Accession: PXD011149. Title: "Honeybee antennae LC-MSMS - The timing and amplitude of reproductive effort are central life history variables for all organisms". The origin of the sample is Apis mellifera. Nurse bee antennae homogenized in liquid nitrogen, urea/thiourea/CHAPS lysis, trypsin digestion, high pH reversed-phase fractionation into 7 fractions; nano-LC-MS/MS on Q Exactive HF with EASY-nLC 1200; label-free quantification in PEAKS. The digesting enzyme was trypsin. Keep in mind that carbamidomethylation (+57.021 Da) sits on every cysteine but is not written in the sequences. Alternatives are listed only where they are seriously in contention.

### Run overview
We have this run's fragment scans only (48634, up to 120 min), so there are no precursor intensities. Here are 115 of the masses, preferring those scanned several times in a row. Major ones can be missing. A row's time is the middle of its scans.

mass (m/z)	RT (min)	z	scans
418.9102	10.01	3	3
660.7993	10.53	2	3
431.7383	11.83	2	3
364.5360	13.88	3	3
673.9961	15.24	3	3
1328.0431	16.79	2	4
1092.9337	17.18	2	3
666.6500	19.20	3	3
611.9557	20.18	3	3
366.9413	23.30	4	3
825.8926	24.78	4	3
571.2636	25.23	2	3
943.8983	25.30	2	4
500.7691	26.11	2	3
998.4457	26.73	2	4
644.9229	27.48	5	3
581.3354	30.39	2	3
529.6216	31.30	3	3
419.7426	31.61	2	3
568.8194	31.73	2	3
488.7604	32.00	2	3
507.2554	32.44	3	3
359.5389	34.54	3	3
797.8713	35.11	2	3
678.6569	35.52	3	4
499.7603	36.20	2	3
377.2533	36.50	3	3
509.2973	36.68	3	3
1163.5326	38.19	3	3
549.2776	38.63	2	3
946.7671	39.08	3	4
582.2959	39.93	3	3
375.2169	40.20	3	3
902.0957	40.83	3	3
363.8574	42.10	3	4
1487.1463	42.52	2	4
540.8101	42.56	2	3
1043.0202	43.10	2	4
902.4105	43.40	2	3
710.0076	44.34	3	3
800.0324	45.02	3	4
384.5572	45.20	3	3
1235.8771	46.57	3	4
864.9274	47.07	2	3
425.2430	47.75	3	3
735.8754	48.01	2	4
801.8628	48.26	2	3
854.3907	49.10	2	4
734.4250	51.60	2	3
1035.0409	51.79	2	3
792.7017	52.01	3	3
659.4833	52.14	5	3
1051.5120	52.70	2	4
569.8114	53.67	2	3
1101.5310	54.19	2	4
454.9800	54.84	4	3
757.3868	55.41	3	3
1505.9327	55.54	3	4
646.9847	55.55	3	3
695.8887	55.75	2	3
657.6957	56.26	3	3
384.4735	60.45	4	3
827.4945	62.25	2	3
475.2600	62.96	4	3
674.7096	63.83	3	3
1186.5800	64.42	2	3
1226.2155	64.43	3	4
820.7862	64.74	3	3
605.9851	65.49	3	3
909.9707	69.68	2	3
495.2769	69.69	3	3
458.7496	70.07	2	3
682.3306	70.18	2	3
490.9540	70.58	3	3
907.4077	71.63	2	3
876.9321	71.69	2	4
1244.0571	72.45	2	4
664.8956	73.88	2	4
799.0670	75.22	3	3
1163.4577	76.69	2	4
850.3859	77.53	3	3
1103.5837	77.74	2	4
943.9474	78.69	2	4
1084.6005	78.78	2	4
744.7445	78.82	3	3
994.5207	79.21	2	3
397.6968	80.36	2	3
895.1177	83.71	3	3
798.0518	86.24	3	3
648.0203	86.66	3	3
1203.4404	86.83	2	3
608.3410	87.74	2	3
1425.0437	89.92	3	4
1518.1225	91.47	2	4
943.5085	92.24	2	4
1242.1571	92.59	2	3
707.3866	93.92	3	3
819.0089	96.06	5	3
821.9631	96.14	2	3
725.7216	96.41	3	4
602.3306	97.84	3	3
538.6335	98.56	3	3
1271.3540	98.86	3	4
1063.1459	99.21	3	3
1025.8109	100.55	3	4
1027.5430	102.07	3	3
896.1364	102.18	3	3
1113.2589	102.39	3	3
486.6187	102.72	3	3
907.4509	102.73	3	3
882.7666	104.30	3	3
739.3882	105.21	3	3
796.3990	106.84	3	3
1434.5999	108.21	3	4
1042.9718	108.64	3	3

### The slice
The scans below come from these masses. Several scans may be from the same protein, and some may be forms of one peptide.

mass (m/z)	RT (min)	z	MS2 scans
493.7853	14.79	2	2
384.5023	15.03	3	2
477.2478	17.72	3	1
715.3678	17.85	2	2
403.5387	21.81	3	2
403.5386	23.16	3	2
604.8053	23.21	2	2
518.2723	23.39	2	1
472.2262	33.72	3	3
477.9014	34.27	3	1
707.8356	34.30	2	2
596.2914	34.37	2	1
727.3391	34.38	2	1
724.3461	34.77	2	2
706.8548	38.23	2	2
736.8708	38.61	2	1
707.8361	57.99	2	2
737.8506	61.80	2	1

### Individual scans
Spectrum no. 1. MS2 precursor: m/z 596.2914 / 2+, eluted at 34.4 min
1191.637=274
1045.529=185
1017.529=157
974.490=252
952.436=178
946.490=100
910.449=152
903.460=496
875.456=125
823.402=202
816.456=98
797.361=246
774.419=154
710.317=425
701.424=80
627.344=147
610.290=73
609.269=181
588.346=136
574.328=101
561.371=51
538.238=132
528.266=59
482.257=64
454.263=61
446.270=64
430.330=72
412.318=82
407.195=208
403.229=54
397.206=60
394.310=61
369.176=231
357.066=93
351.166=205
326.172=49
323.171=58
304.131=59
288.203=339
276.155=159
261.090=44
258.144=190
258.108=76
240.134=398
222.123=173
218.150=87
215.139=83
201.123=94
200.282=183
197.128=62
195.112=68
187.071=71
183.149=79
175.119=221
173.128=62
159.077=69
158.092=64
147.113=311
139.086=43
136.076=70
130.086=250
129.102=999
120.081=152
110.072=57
Fragment assignments: 129.102 [y1-H2O]; 130.086 [y1-NH3]; 147.113 [y1]; 222.123 [b2-H2O]; 240.134 [b2]; 258.144 [y2-H2O]; 276.155 [y2]; 304.131 [internal-TAM]; 351.166 [b3-H2O]; 369.176 [b3]; 407.195 [y3]; 454.263 [a4]; 482.257 [b4]; 538.238 [y4]; 609.269 [y5]; 710.317 [y6]; 823.402 [y7]; 952.436 [y8]
Sequence: (pyro)-QKELTAMMEK
Conf.: 99%

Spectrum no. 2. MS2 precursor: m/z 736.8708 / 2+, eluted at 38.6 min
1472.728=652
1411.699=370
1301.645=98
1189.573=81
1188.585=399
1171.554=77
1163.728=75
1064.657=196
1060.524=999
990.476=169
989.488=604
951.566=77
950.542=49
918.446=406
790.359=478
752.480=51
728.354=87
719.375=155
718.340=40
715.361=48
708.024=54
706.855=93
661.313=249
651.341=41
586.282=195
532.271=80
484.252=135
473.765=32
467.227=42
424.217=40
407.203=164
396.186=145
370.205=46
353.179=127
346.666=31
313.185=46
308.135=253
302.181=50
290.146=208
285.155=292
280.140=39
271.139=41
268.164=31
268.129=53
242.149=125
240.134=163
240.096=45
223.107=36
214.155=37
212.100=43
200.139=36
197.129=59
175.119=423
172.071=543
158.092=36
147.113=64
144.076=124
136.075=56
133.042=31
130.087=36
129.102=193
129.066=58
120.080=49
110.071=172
Fragment assignments: 144.076 [a1]; 158.092 [y1-NH3]; 172.071 [b1]; 175.119 [y1]; 200.139 [internal-AK]; 214.155 [internal-LQ-CO]; 242.149 [internal-LQ]; 268.129 [b2-NH3]; 271.139 [internal-QAA]; 285.155 [b2]; 290.146 [y2]; 313.185 [internal-LQA]; 396.186 [b3-NH3]; 467.227 [b4-NH3]; 484.252 [b4]; 532.271 [y4]; 586.282 [y10-NH3^2]; 651.341 [y11^2]; 661.313 [y5]; 728.354 [precursor-NH3^2]; 790.359 [y6]; 918.446 [y7]; 989.488 [y8]; 1060.524 [y9]; 1171.554 [y10-NH3]; 1188.585 [y10]; 1472.728 [precursor]
Sequence: (carb)-QLQAAKEELEDR
Conf.: 85%

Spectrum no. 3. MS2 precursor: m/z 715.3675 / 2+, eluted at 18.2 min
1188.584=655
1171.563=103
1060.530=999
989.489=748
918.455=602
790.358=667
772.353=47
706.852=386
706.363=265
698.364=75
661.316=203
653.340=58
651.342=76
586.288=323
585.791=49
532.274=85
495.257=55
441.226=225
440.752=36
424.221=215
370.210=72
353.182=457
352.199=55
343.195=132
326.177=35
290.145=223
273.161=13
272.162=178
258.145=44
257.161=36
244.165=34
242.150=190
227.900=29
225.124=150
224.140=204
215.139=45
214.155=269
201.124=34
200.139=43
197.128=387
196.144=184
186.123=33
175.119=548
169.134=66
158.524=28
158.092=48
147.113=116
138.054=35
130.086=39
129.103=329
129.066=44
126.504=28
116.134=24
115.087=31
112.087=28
Compared with scan 2, this peptide measures about 43.01 Da lighter. Recurring here: that scan's y4, y5, y6, y7, y8, y9, y10 and y11^2. Moved by the same mass: that scan's b2 to 242.150.
Fragment assignments: 112.087 [immonium R-NH3]; 158.092 [y1-NH3]; 175.119 [y1]; 200.139 [internal-AK]; 214.155 [a2]; 224.140 [b2-H2O]; 225.124 [b2-NH3]; 242.150 [b2]; 258.145 [internal-KE]; 290.145 [y2]; 352.199 [b3-H2O]; 353.182 [b3-NH3]; 370.210 [b3]; 424.221 [b4-NH3]; 441.226 [b8-NH3^2]; 532.274 [y4]; 585.791 [y10-H2O^2]; 586.288 [y10-NH3^2]; 651.342 [y11^2]; 661.316 [y5]; 706.363 [precursor-H2O^2]; 706.852 [precursor-NH3^2]; 772.353 [y6-H2O]; 790.358 [y6]; 918.455 [y7]; 989.489 [y8]; 1060.530 [y9]; 1171.563 [y10-NH3]; 1188.584 [y10]
Sequence: QLQAAKEELEDR
Conf.: 99%

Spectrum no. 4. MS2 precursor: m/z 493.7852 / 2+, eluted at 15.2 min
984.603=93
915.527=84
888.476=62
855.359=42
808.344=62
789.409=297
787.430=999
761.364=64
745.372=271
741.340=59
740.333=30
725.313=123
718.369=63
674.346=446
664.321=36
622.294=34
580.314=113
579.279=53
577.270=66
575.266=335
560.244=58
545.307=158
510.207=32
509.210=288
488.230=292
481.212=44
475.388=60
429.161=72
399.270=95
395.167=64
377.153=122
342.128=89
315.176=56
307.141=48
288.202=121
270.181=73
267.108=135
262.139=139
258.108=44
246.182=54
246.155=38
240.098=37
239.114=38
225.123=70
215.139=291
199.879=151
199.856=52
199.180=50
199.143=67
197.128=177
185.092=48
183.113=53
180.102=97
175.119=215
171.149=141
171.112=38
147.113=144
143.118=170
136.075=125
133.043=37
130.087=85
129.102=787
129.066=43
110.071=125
Fragment assignments: 175.119 [y1]; 183.113 [b2-NH3]; 288.202 [y2]; 545.307 [y4]; 674.346 [y5]; 787.430 [y6]; 915.527 [y7]
Sequence: AKLEQEIR
Conf.: 99%

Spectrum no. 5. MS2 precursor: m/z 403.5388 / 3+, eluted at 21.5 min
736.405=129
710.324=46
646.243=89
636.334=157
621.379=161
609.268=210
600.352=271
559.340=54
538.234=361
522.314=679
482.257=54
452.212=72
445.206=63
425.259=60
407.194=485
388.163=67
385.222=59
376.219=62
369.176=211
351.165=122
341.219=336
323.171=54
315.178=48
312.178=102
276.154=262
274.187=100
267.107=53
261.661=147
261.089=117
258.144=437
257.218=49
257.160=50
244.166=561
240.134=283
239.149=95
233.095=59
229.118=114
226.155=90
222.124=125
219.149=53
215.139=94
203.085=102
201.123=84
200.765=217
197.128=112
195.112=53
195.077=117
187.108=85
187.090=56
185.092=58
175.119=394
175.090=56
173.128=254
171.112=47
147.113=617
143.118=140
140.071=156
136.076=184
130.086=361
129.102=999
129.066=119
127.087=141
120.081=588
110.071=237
Against scan 1, the neutral mass is about 17.03 Da heavier. Shared peaks include that scan's y1, y2, y3, y4, y5 and y6. Moved by the same mass: scan 1's b2 to 257.160.
Fragment assignments: 129.102 [y1-H2O]; 130.086 [y1-NH3]; 147.113 [y1]; 185.092 [b3-NH3^2]; 239.149 [b2-H2O]; 240.134 [b2-NH3]; 257.160 [b2]; 258.144 [y2-H2O]; 276.154 [y2]; 369.176 [b3-NH3]; 407.194 [y3]; 482.257 [b4-NH3]; 538.234 [y4]; 609.268 [y5]; 710.324 [y6]
Sequence: QKELTAMMEK
Conf.: 99%

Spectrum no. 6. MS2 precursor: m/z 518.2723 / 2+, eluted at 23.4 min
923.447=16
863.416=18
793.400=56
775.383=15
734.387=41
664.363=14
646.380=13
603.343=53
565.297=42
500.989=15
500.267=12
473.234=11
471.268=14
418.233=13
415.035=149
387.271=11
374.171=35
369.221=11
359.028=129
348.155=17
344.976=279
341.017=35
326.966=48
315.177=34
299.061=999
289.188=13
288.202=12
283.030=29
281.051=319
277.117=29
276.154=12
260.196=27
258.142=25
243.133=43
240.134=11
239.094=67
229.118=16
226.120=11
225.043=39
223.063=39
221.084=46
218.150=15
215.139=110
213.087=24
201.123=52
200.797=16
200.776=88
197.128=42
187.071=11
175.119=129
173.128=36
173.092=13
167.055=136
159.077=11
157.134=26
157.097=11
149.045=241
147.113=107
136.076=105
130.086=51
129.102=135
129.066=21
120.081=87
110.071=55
Fragment assignments: 120.081 [immonium F]; 129.102 [y1-H2O]; 130.086 [y1-NH3]; 147.113 [y1]; 201.123 [y2-NH3]; 215.139 [a2]; 218.150 [y2]; 243.133 [b2]; 289.188 [y3]; 418.233 [y4]; 565.297 [y5]; 664.363 [y6]; 793.400 [y7]
Sequence: LEEVFEAAK
Conf.: 90%

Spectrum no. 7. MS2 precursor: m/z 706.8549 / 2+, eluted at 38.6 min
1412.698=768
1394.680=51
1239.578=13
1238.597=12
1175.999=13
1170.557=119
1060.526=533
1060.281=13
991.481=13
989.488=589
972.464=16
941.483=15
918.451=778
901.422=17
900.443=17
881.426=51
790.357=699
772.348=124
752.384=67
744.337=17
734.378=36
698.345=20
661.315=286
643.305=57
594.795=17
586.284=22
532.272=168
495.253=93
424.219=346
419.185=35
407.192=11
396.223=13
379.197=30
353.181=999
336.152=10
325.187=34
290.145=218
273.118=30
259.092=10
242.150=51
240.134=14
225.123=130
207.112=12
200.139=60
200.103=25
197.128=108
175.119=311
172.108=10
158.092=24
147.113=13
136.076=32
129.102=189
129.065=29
Against scan 3, the neutral mass is about 17.03 Da lighter. Recurring here: that scan's y1, y2, y4, y5, y6, y7, y8 and y9. Shifted by that mass: that scan's b2 to 225.123, b3 to 353.181.
Fragment assignments: 158.092 [y1-NH3]; 172.108 [internal-QA-CO]; 175.119 [y1]; 197.128 [a2]; 200.103 [internal-QA]; 200.139 [internal-AK]; 207.112 [b2-H2O]; 225.123 [b2]; 242.150 [internal-LQ]; 259.092 [internal-EE]; 273.118 [y2-NH3]; 290.145 [y2]; 325.187 [a3]; 336.152 [b3-NH3]; 353.181 [b3]; 396.223 [a4]; 407.192 [b4-NH3]; 419.185 [y3]; 424.219 [b4]; 495.253 [b5]; 532.272 [y4]; 586.284 [y10-NH3^2]; 594.795 [y10^2]; 643.305 [y5-H2O]; 661.315 [y5]; 698.345 [precursor-NH3^2]; 734.378 [b7-H2O]; 752.384 [b7]; 772.348 [y6-H2O]; 790.357 [y6]; 881.426 [b8]; 900.443 [y7-H2O]; 901.422 [y7-NH3]; 918.451 [y7]; 972.464 [y8-NH3]; 989.488 [y8]; 1060.526 [y9]; 1238.597 [b11]; 1412.698 [precursor]
Sequence: (pyro)-QLQAAKEELEDR
Conf.: 99%

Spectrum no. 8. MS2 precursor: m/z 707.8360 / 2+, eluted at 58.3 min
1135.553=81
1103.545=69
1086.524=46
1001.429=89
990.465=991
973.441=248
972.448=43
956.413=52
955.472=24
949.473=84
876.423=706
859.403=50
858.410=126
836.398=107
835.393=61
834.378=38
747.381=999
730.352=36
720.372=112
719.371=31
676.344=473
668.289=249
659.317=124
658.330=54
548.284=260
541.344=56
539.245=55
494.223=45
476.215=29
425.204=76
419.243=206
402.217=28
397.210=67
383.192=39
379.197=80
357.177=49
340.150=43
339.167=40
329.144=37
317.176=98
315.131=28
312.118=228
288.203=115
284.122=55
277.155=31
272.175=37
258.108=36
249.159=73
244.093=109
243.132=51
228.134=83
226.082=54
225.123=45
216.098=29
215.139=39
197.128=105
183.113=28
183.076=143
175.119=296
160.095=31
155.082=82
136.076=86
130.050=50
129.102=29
Fragment assignments: 155.082 [a2]; 175.119 [y1]; 183.076 [b2]; 215.139 [internal-EL-CO]; 216.098 [internal-NE-CO]; 225.123 [internal-EL-H2O]; 226.082 [internal-NE-H2O]; 228.134 [internal-LN]; 243.132 [internal-EL]; 244.093 [internal-NE]; 258.108 [internal-QE]; 284.122 [a3]; 288.203 [y2]; 312.118 [b3]; 315.131 [internal-NEA]; 329.144 [internal-EAQ]; 339.167 [internal-ELN-H2O]; 357.177 [internal-ELN]; 397.210 [a4]; 402.217 [y3-NH3]; 419.243 [y3]; 425.204 [b4]; 539.245 [b5]; 548.284 [y4]; 658.330 [y5-H2O]; 659.317 [y5-NH3]; 668.289 [b6]; 676.344 [y5]; 730.352 [y6-NH3]; 747.381 [y6]; 858.410 [y7-H2O]; 859.403 [y7-NH3]; 876.423 [y7]; 972.448 [y8-H2O]; 973.441 [y8-NH3]; 990.465 [y8]; 1086.524 [y9-NH3]; 1103.545 [y9]
Sequence: (pyro)-QAELNEAQEMIR
Conf.: 99%

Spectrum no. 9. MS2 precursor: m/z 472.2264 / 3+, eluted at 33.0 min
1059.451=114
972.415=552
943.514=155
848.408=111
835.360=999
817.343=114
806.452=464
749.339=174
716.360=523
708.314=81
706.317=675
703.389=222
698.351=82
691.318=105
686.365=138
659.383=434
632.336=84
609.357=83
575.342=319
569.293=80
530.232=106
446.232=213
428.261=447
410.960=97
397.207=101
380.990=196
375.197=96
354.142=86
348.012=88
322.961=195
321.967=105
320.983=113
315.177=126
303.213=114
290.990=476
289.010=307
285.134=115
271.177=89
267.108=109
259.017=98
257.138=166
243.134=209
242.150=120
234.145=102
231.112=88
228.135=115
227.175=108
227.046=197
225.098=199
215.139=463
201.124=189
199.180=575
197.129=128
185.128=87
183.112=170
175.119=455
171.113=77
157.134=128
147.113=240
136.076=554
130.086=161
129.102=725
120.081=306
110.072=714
Fragment assignments: 110.072 [immonium H]; 175.119 [y1]; 215.139 [a2]; 243.134 [b2]; 354.142 [internal-SHE]; 375.197 [y3]; 446.232 [y4]; 530.232 [y9^2]; 706.317 [y6]; 817.343 [y7-H2O]; 835.360 [y7]; 972.415 [y8]; 1059.451 [y9]
Sequence: LELSHEMEAAER
Conf.: 99%

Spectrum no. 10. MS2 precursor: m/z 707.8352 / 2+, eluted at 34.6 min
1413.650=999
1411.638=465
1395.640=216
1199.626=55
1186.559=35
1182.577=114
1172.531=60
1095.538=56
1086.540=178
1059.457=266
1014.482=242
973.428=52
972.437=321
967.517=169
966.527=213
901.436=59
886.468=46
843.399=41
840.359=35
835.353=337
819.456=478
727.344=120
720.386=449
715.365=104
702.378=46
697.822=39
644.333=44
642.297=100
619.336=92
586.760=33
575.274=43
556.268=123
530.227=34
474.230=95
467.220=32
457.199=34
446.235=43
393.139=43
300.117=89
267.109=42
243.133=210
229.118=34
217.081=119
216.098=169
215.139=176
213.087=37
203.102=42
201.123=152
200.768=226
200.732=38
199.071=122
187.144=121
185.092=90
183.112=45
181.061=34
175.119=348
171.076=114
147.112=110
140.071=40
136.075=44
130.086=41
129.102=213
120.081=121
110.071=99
Same neutral mass as scan 9, in a different charge state, but 2 min later. Recurring here: scan 9's b2, y1, y4, y7, y8, y9 and y9^2.
Fragment assignments: 110.071 [immonium H]; 175.119 [y1]; 215.139 [a2]; 243.133 [b2]; 446.235 [y4]; 467.220 [internal-ELSH]; 530.227 [y9^2]; 556.268 [b10^2]; 575.274 [y5]; 642.297 [y11-H2O^2]; 835.353 [y7]; 972.437 [y8]; 1059.457 [y9]; 1172.531 [y10]
Sequence: LELSHEMEAAER
Conf.: 99%

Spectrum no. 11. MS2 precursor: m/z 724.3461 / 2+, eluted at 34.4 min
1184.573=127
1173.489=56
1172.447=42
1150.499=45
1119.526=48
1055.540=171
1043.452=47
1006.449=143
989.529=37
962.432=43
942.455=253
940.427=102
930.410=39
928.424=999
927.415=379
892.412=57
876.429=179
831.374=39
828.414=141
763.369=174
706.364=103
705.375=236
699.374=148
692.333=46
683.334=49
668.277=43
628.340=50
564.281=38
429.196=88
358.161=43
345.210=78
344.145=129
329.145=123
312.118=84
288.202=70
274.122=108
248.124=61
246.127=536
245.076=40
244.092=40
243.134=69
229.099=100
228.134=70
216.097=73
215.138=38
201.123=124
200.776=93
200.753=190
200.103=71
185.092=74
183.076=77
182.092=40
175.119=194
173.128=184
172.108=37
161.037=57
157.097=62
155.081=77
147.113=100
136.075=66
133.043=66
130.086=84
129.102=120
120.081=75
Fragment assignments: 172.108 [a2]; 175.119 [y1]; 182.092 [b2-H2O]; 183.076 [b2-NH3]; 200.103 [b2]; 288.202 [y2]; 312.118 [b3-NH3]; 329.145 [b3]; 564.281 [y4]; 628.340 [y5-CH4SO]; 668.277 [b6-NH3]; 692.333 [y5]; 699.374 [y6-CH4SO]; 763.369 [y6]; 828.414 [y7-CH4SO]; 892.412 [y7]; 942.455 [y8-CH4SO]; 1006.449 [y8]; 1055.540 [y9-CH4SO]; 1119.526 [y9]
Sequence: QAELNEAQEM(ox)IR
Conf.: 99%

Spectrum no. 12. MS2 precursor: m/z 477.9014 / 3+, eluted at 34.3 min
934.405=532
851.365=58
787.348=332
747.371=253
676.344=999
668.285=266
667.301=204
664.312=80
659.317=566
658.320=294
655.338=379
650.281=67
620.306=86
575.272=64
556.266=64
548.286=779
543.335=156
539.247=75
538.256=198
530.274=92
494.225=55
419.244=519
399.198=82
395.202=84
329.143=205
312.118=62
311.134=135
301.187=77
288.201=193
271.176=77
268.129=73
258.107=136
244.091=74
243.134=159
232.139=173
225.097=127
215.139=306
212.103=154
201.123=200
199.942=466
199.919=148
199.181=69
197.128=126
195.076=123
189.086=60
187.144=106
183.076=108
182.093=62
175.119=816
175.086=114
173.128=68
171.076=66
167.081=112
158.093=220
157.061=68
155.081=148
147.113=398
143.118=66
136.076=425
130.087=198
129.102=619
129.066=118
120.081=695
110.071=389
Against scan 11, this peptide measures about 16.00 Da lighter. Shared peaks include that scan's b3, y1 and y2. Shifted by that mass: scan 11's y4 to 548.286, y5 to 676.344, y6 to 747.371.
Fragment assignments: 158.093 [y1-NH3]; 175.119 [y1]; 182.093 [b2-H2O]; 183.076 [b2-NH3]; 215.139 [internal-EL-CO]; 243.134 [internal-EL]; 244.091 [internal-NE]; 258.107 [internal-QE]; 271.176 [y2-NH3]; 288.201 [y2]; 311.134 [b3-H2O]; 312.118 [b3-NH3]; 329.143 [b3]; 419.244 [y3]; 530.274 [y4-H2O]; 538.256 [b5-H2O]; 539.247 [b5-NH3]; 548.286 [y4]; 556.266 [b5]; 659.317 [y5-NH3]; 667.301 [b6-H2O]; 668.285 [b6-NH3]; 676.344 [y5]; 747.371 [y6]
Sequence: QAELNEAQEMIR
Conf.: 99%

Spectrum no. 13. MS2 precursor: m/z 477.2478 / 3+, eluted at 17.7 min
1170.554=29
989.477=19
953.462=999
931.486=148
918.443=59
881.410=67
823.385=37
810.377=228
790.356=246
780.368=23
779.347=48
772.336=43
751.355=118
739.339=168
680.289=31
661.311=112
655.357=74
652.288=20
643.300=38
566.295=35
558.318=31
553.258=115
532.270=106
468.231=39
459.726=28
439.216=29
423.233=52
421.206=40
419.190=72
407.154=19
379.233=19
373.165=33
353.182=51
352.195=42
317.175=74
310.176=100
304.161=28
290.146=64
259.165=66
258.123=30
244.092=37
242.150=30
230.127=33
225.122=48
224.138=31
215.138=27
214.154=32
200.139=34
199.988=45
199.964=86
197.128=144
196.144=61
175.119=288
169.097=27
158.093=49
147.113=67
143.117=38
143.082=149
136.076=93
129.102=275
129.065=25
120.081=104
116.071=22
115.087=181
Same neutral mass as scan 3, in a different charge state and at about the same time. Shared peaks include that scan's b2, y1, y2, y4, y5, y6, y7 and y8.
Fragment assignments: 158.093 [y1-NH3]; 175.119 [y1]; 214.154 [a2]; 224.138 [b2-H2O]; 225.122 [b2-NH3]; 242.150 [b2]; 258.123 [y4-NH3^2]; 290.146 [y2]; 352.195 [b3-H2O]; 353.182 [b3-NH3]; 419.190 [y3]; 423.233 [b4-H2O]; 459.726 [y7^2]; 532.270 [y4]; 643.300 [y5-H2O]; 661.311 [y5]; 772.336 [y6-H2O]; 790.356 [y6]; 918.443 [y7]; 989.477 [y8]; 1170.554 [y10-H2O]
Sequence: QLQAAKEELEDR
Conf.: 99%

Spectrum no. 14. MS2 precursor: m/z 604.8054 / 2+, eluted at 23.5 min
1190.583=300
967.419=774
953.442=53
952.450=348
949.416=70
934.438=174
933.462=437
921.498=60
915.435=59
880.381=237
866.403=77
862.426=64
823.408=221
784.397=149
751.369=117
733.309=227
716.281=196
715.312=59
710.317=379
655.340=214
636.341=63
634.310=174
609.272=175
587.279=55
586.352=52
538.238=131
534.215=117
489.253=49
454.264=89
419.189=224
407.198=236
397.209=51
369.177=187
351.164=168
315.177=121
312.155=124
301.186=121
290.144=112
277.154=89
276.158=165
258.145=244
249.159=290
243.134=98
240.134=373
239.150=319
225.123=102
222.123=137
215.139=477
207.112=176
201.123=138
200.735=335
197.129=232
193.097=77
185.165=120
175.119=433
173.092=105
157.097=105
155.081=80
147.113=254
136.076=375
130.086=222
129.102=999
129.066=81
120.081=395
The same neutral mass as scan 5, at another charge, but 2 min later. Shared peaks include scan 5's y1, y2, y3, y4, y5 and y6.
Fragment assignments: 129.102 [y1-H2O]; 130.086 [y1-NH3]; 147.113 [y1]; 239.150 [b2-H2O]; 240.134 [b2-NH3]; 258.145 [y2-H2O]; 276.158 [y2]; 369.177 [b3-NH3]; 407.198 [y3]; 538.238 [y4]; 609.272 [y5]; 710.317 [y6]; 784.397 [b7-H2O]; 823.408 [y7]; 915.435 [b8-H2O]; 933.462 [b8]; 934.438 [y8-H2O]; 952.450 [y8]
Sequence: QKELTAMMEK
Conf.: 99%
Another precursor seems to contribute: ELSFQADEDR, charge 2, m/z 605.27; its peaks: 175.119 [y1]; 243.134 [b2]; 290.144 [y2]; 419.189 [y3]; 534.215 [y4]; 733.309 [y6]; 880.381 [y7]; 967.419 [y8]

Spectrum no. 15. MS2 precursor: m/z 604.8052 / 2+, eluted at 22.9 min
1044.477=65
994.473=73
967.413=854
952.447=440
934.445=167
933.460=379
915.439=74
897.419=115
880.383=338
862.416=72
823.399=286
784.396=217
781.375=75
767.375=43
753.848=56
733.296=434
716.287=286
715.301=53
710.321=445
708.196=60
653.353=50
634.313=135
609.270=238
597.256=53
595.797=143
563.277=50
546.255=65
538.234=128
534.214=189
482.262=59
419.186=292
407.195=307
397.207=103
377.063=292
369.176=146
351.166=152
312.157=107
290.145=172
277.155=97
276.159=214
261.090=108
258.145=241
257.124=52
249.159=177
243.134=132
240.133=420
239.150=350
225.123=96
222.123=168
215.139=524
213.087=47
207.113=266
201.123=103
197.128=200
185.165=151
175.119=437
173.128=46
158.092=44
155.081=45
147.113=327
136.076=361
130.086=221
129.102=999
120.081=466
Same precursor as scan 14. Recurring here: scan 14's y1, y2, y3, y4, y5, y6, y7 and y8.
Fragment assignments: 129.102 [y1-H2O]; 130.086 [y1-NH3]; 147.113 [y1]; 239.150 [b2-H2O]; 240.133 [b2-NH3]; 258.145 [y2-H2O]; 276.159 [y2]; 369.176 [b3-NH3]; 407.195 [y3]; 482.262 [b4-NH3]; 538.234 [y4]; 595.797 [precursor-H2O^2]; 609.270 [y5]; 653.353 [b6-H2O]; 710.321 [y6]; 784.396 [b7-H2O]; 823.399 [y7]; 915.439 [b8-H2O]; 933.460 [b8]; 934.445 [y8-H2O]; 952.447 [y8]; 1044.477 [b9-H2O]
Sequence: QKELTAMMEK
Conf.: 99%
Another precursor seems to contribute: ELSFQADEDR, charge 2, m/z 605.27; its peaks: 175.119 [y1]; 243.134 [b2]; 290.145 [y2]; 419.186 [y3]; 534.214 [y4]; 880.383 [y7]; 967.413 [y8]

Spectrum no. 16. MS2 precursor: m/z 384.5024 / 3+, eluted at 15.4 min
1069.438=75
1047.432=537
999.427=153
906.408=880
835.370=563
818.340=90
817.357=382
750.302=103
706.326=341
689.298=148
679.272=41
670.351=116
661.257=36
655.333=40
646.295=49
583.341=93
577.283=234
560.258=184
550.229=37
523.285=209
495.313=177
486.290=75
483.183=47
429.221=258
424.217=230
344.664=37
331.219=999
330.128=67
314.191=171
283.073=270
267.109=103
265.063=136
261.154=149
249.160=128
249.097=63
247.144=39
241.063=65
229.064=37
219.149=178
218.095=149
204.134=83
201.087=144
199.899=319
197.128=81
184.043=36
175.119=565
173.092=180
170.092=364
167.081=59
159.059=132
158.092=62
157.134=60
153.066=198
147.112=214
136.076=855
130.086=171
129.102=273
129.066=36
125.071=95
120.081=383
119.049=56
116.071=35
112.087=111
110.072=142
Fragment assignments: 112.087 [immonium R-NH3]; 158.092 [y1-NH3]; 173.092 [internal-AE-CO]; 175.119 [y1]; 201.087 [internal-AE]; 218.095 [a2]; 229.064 [b2-NH3]; 314.191 [y2-NH3]; 330.128 [internal-AEE]; 331.219 [y2]; 344.664 [y5-H2O^2]; 429.221 [y3-NH3]; 560.258 [y4-NH3]; 577.283 [y4]; 689.298 [y5-NH3]; 706.326 [y5]; 817.357 [y6-H2O]; 818.340 [y6-NH3]; 835.370 [y6]; 906.408 [y7]
Sequence: NMAEEMDRR
Conf.: 99%
Another precursor seems to contribute: VFVYGGK, charge 2, m/z 385.22; its peaks: 147.112 [y1]; 204.134 [y2]; 247.144 [b2]; 261.154 [y3]; 424.217 [y4]; 523.285 [y5]; 670.351 [y6]

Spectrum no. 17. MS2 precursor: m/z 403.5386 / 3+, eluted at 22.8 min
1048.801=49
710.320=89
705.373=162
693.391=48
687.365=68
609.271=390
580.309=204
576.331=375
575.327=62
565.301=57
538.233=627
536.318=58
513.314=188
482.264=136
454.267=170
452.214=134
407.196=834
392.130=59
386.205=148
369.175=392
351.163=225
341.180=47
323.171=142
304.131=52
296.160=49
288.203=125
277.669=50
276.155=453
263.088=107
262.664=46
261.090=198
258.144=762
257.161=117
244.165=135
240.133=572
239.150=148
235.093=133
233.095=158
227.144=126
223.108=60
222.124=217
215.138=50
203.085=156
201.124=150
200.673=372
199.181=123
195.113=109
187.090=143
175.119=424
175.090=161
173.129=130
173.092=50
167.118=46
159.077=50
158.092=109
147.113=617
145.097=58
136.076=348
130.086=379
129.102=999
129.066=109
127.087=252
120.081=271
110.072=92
Same precursor as scan 5. The peaks in common include that scan's b2, y1, y2, y3, y4, y5 and y6.
Fragment assignments: 120.081 [b2-H2O^2]; 129.102 [y1-H2O]; 130.086 [y1-NH3]; 145.097 [internal-TA-CO]; 147.113 [y1]; 173.092 [internal-TA]; 175.090 [internal-AM-CO]; 203.085 [internal-AM]; 215.138 [internal-LT]; 233.095 [internal-ME-CO]; 235.093 [internal-MM-CO]; 239.150 [b2-H2O]; 240.133 [b2-NH3]; 257.161 [b2]; 258.144 [y2-H2O]; 261.090 [internal-ME]; 263.088 [internal-MM]; 276.155 [y2]; 304.131 [internal-TAM]; 369.175 [b3-NH3]; 386.205 [b3]; 392.130 [internal-MME]; 407.196 [y3]; 482.264 [b4-NH3]; 538.233 [y4]; 609.271 [y5]; 710.320 [y6]
Sequence: QKELTAMMEK
Conf.: 99%

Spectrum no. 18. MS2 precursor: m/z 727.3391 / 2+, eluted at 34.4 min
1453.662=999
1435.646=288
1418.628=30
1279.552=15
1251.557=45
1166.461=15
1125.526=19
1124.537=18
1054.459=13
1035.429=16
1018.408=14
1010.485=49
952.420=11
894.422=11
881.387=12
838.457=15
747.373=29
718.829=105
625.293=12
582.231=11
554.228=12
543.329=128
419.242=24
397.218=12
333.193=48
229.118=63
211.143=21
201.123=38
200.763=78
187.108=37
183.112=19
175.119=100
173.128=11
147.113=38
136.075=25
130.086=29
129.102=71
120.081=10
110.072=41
Fragment assignments: 175.119 [y1]; 419.242 [y3]; 718.829 [precursor-NH3^2]; 747.373 [y6]; 1018.408 [b9-NH3]; 1035.429 [b9]; 1166.461 [b10]; 1251.557 [a11]; 1279.552 [b11]; 1453.662 [precursor]
Sequence: QAELNEAQEMIR with a sodium ion in place of a proton (+21.982 Da); the site is not settled
Conf.: 40%

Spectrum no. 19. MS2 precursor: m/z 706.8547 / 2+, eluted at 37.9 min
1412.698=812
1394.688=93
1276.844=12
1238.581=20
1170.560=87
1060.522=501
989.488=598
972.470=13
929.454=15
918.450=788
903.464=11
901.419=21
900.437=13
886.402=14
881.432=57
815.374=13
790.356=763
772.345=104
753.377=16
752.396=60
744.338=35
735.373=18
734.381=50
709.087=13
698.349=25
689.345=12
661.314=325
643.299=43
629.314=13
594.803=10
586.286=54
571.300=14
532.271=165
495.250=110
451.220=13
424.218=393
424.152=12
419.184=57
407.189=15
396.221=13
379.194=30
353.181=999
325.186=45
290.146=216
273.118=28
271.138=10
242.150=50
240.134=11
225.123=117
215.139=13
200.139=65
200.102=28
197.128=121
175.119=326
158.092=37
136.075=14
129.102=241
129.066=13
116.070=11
Same precursor as scan 7. The peaks in common include scan 7's y2, y3, y4, y5, y6, y7, y8 and y9.
Fragment assignments: 158.092 [y1-NH3]; 175.119 [y1]; 197.128 [a2]; 200.102 [internal-QA]; 200.139 [internal-AK]; 225.123 [b2]; 242.150 [internal-LQ]; 271.138 [internal-QAA]; 273.118 [y2-NH3]; 290.146 [y2]; 325.186 [a3]; 353.181 [b3]; 396.221 [a4]; 407.189 [b4-NH3]; 419.184 [y3]; 424.218 [b4]; 451.220 [y7-NH3^2]; 532.271 [y4]; 586.286 [y10-NH3^2]; 643.299 [y5-H2O]; 661.314 [y5]; 734.381 [b7-H2O]; 752.396 [b7]; 772.345 [y6-H2O]; 790.356 [y6]; 881.432 [b8]; 900.437 [y7-H2O]; 901.419 [y7-NH3]; 918.450 [y7]; 972.470 [y8-NH3]; 989.488 [y8]; 1060.522 [y9]; 1238.581 [b11]; 1412.698 [precursor]
Sequence: (pyro)-QLQAAKEELEDR
Conf.: 99%

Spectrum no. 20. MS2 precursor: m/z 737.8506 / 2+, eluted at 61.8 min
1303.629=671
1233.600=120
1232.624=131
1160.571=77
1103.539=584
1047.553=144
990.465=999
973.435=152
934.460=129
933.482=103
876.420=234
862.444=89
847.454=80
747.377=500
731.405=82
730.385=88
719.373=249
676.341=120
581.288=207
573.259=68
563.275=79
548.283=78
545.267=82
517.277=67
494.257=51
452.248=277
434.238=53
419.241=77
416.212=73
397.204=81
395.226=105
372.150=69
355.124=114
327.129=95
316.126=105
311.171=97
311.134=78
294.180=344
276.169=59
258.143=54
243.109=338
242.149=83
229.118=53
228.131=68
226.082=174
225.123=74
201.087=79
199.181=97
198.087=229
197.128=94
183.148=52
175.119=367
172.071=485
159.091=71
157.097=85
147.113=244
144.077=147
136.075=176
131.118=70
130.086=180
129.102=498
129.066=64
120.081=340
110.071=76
Against scan 12, this peptide measures about 43.00 Da heavier. Shared peaks include that scan's y1, y3, y4, y5 and y6. Shifted by that mass: scan 12's b3 to 372.150.
Fragment assignments: 144.077 [a1]; 172.071 [b1]; 175.119 [y1]; 201.087 [internal-AE]; 226.082 [b2-NH3]; 243.109 [b2]; 355.124 [b3-NH3]; 372.150 [b3]; 419.241 [y3]; 548.283 [y4]; 676.341 [y5]; 747.377 [y6]; 876.420 [y7]; 973.435 [y8-NH3]; 990.465 [y8]; 1103.539 [y9]; 1303.629 [y11]
Sequence: (carb)-QAELNEAQEMIR
Conf.: 85%

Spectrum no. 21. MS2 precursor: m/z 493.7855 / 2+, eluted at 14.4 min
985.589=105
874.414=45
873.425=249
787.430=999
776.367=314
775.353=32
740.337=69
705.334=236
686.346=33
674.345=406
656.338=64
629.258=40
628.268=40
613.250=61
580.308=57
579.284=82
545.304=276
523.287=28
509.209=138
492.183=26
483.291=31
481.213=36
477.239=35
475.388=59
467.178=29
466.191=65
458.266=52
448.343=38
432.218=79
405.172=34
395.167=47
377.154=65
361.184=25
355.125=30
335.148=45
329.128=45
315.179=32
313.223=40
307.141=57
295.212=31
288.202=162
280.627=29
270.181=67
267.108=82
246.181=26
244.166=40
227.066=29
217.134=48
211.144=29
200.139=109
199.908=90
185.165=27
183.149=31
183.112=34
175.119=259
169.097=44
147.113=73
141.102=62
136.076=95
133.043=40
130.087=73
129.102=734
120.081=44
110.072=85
The same precursor as scan 4. The peaks in common include that scan's y1, y2, y4, y5 and y6.
Fragment assignments: 175.119 [y1]; 183.112 [b2-NH3]; 200.139 [b2]; 288.202 [y2]; 295.212 [b3-H2O]; 313.223 [b3]; 458.266 [y7^2]; 545.304 [y4]; 656.338 [y5-H2O]; 674.345 [y5]; 787.430 [y6]
Sequence: AKLEQEIR
Conf.: 99%

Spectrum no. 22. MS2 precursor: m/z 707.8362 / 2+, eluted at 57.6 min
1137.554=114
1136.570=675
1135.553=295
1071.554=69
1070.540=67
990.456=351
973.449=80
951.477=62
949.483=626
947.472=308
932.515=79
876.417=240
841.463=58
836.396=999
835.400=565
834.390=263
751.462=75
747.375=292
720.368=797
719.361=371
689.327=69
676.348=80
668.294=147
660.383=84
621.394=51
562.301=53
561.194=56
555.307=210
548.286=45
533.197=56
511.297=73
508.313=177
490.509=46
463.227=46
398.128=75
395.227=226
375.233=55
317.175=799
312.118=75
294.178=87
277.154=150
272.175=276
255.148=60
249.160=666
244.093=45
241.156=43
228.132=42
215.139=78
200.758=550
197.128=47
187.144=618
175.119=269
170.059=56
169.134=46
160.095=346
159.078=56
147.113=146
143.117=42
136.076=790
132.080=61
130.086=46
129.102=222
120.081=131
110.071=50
The same precursor as scan 8. Recurring here: scan 8's b3, b6, y1, y4, y5, y6, y7 and y8.
Fragment assignments: 175.119 [y1]; 312.118 [b3]; 548.286 [y4]; 668.294 [b6]; 676.348 [y5]; 747.375 [y6]; 876.417 [y7]; 973.449 [y8-NH3]; 990.456 [y8]
Sequence: (pyro)-QAELNEAQEMIR
Conf.: 90%

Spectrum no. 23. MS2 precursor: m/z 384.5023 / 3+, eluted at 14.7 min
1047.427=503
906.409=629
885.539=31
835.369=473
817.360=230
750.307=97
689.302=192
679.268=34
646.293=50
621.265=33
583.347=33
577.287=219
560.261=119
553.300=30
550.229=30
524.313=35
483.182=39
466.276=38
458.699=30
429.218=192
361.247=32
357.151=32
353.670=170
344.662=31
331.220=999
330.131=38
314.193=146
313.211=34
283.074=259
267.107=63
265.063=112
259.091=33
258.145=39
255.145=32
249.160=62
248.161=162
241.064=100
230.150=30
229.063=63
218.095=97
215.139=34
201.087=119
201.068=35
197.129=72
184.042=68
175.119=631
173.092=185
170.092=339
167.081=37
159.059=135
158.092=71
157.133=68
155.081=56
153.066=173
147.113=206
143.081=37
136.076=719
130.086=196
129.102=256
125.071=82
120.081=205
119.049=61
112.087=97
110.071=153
The same precursor as scan 16. The peaks in common include scan 16's y1, y2, y4, y6 and y7.
Fragment assignments: 112.087 [immonium R-NH3]; 158.092 [y1-NH3]; 173.092 [internal-AE-CO]; 175.119 [y1]; 201.087 [internal-AE]; 218.095 [a2]; 229.063 [b2-NH3]; 259.091 [internal-EE]; 313.211 [y2-H2O]; 314.193 [y2-NH3]; 330.131 [internal-AEE]; 331.220 [y2]; 344.662 [y5-H2O^2]; 353.670 [y5^2]; 429.218 [y3-NH3]; 560.261 [y4-NH3]; 577.287 [y4]; 689.302 [y5-NH3]; 817.360 [y6-H2O]; 835.369 [y6]; 906.409 [y7]
Sequence: NMAEEMDRR
Conf.: 99%

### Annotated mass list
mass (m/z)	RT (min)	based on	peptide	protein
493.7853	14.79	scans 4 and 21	AKLEQEIR	Moesin/ezrin/radixin homolog 1 (A0A7M7LRJ2)
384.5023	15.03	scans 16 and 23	NMAEEMDRR	Moesin/ezrin/radixin homolog 1 (A0A7M7LRJ2)
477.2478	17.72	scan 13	QLQAAKEELEDR	Moesin/ezrin/radixin homolog 1 (A0A7M7LRJ2)
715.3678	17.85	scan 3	QLQAAKEELEDR	Moesin/ezrin/radixin homolog 1 (A0A7M7LRJ2)
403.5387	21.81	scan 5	QKELTAMMEK	Moesin/ezrin/radixin homolog 1 (A0A7M7LRJ2)
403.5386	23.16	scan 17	QKELTAMMEK	Moesin/ezrin/radixin homolog 1 (A0A7M7LRJ2)
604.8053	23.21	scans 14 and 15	QKELTAMMEK	Moesin/ezrin/radixin homolog 1 (A0A7M7LRJ2)
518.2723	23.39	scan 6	LEEVFEAAK	Moesin/ezrin/radixin homolog 1 (A0A7M7LRJ2)
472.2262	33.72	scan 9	LELSHEMEAAER	Moesin/ezrin/radixin homolog 1 (A0A7M7LRJ2)
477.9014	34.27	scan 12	QAELNEAQEMIR	Moesin/ezrin/radixin homolog 1 (A0A7M7LRJ2)
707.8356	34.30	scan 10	LELSHEMEAAER	Moesin/ezrin/radixin homolog 1 (A0A7M7LRJ2)
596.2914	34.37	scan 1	(pyro)-QKELTAMMEK	Moesin/ezrin/radixin homolog 1 (A0A7M7LRJ2)
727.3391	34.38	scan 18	QAELNEAQEMIR and a sodium ion in place of a proton (+21.982 Da), position not fixed by the fragments (only a guess)	Moesin/ezrin/radixin homolog 1 (A0A7M7LRJ2), if the peptide is right
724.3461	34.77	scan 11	QAELNEAQEM(ox)IR	Moesin/ezrin/radixin homolog 1 (A0A7M7LRJ2)
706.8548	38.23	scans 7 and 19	(pyro)-QLQAAKEELEDR	Moesin/ezrin/radixin homolog 1 (A0A7M7LRJ2)
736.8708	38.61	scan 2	(carb)-QLQAAKEELEDR	Moesin/ezrin/radixin homolog 1 (A0A7M7LRJ2)
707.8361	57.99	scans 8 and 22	(pyro)-QAELNEAQEMIR	Moesin/ezrin/radixin homolog 1 (A0A7M7LRJ2)
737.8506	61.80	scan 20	(carb)-QAELNEAQEMIR	Moesin/ezrin/radixin homolog 1 (A0A7M7LRJ2)

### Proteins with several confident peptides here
- Scans 1, 2, 3, 4, 5, 6, 7, 8, 9, 10, 11, 12, 13, 14, 15, 16, 17, 19, 20, 21, 22 and 23: 7 peptides of Moesin/ezrin/radixin homolog 1 (LOC412799, A0A7M7LRJ2). These scans cover residues 358-378, 386-427 and 450-458 of its 584 residues. Scan 18 may belong here too.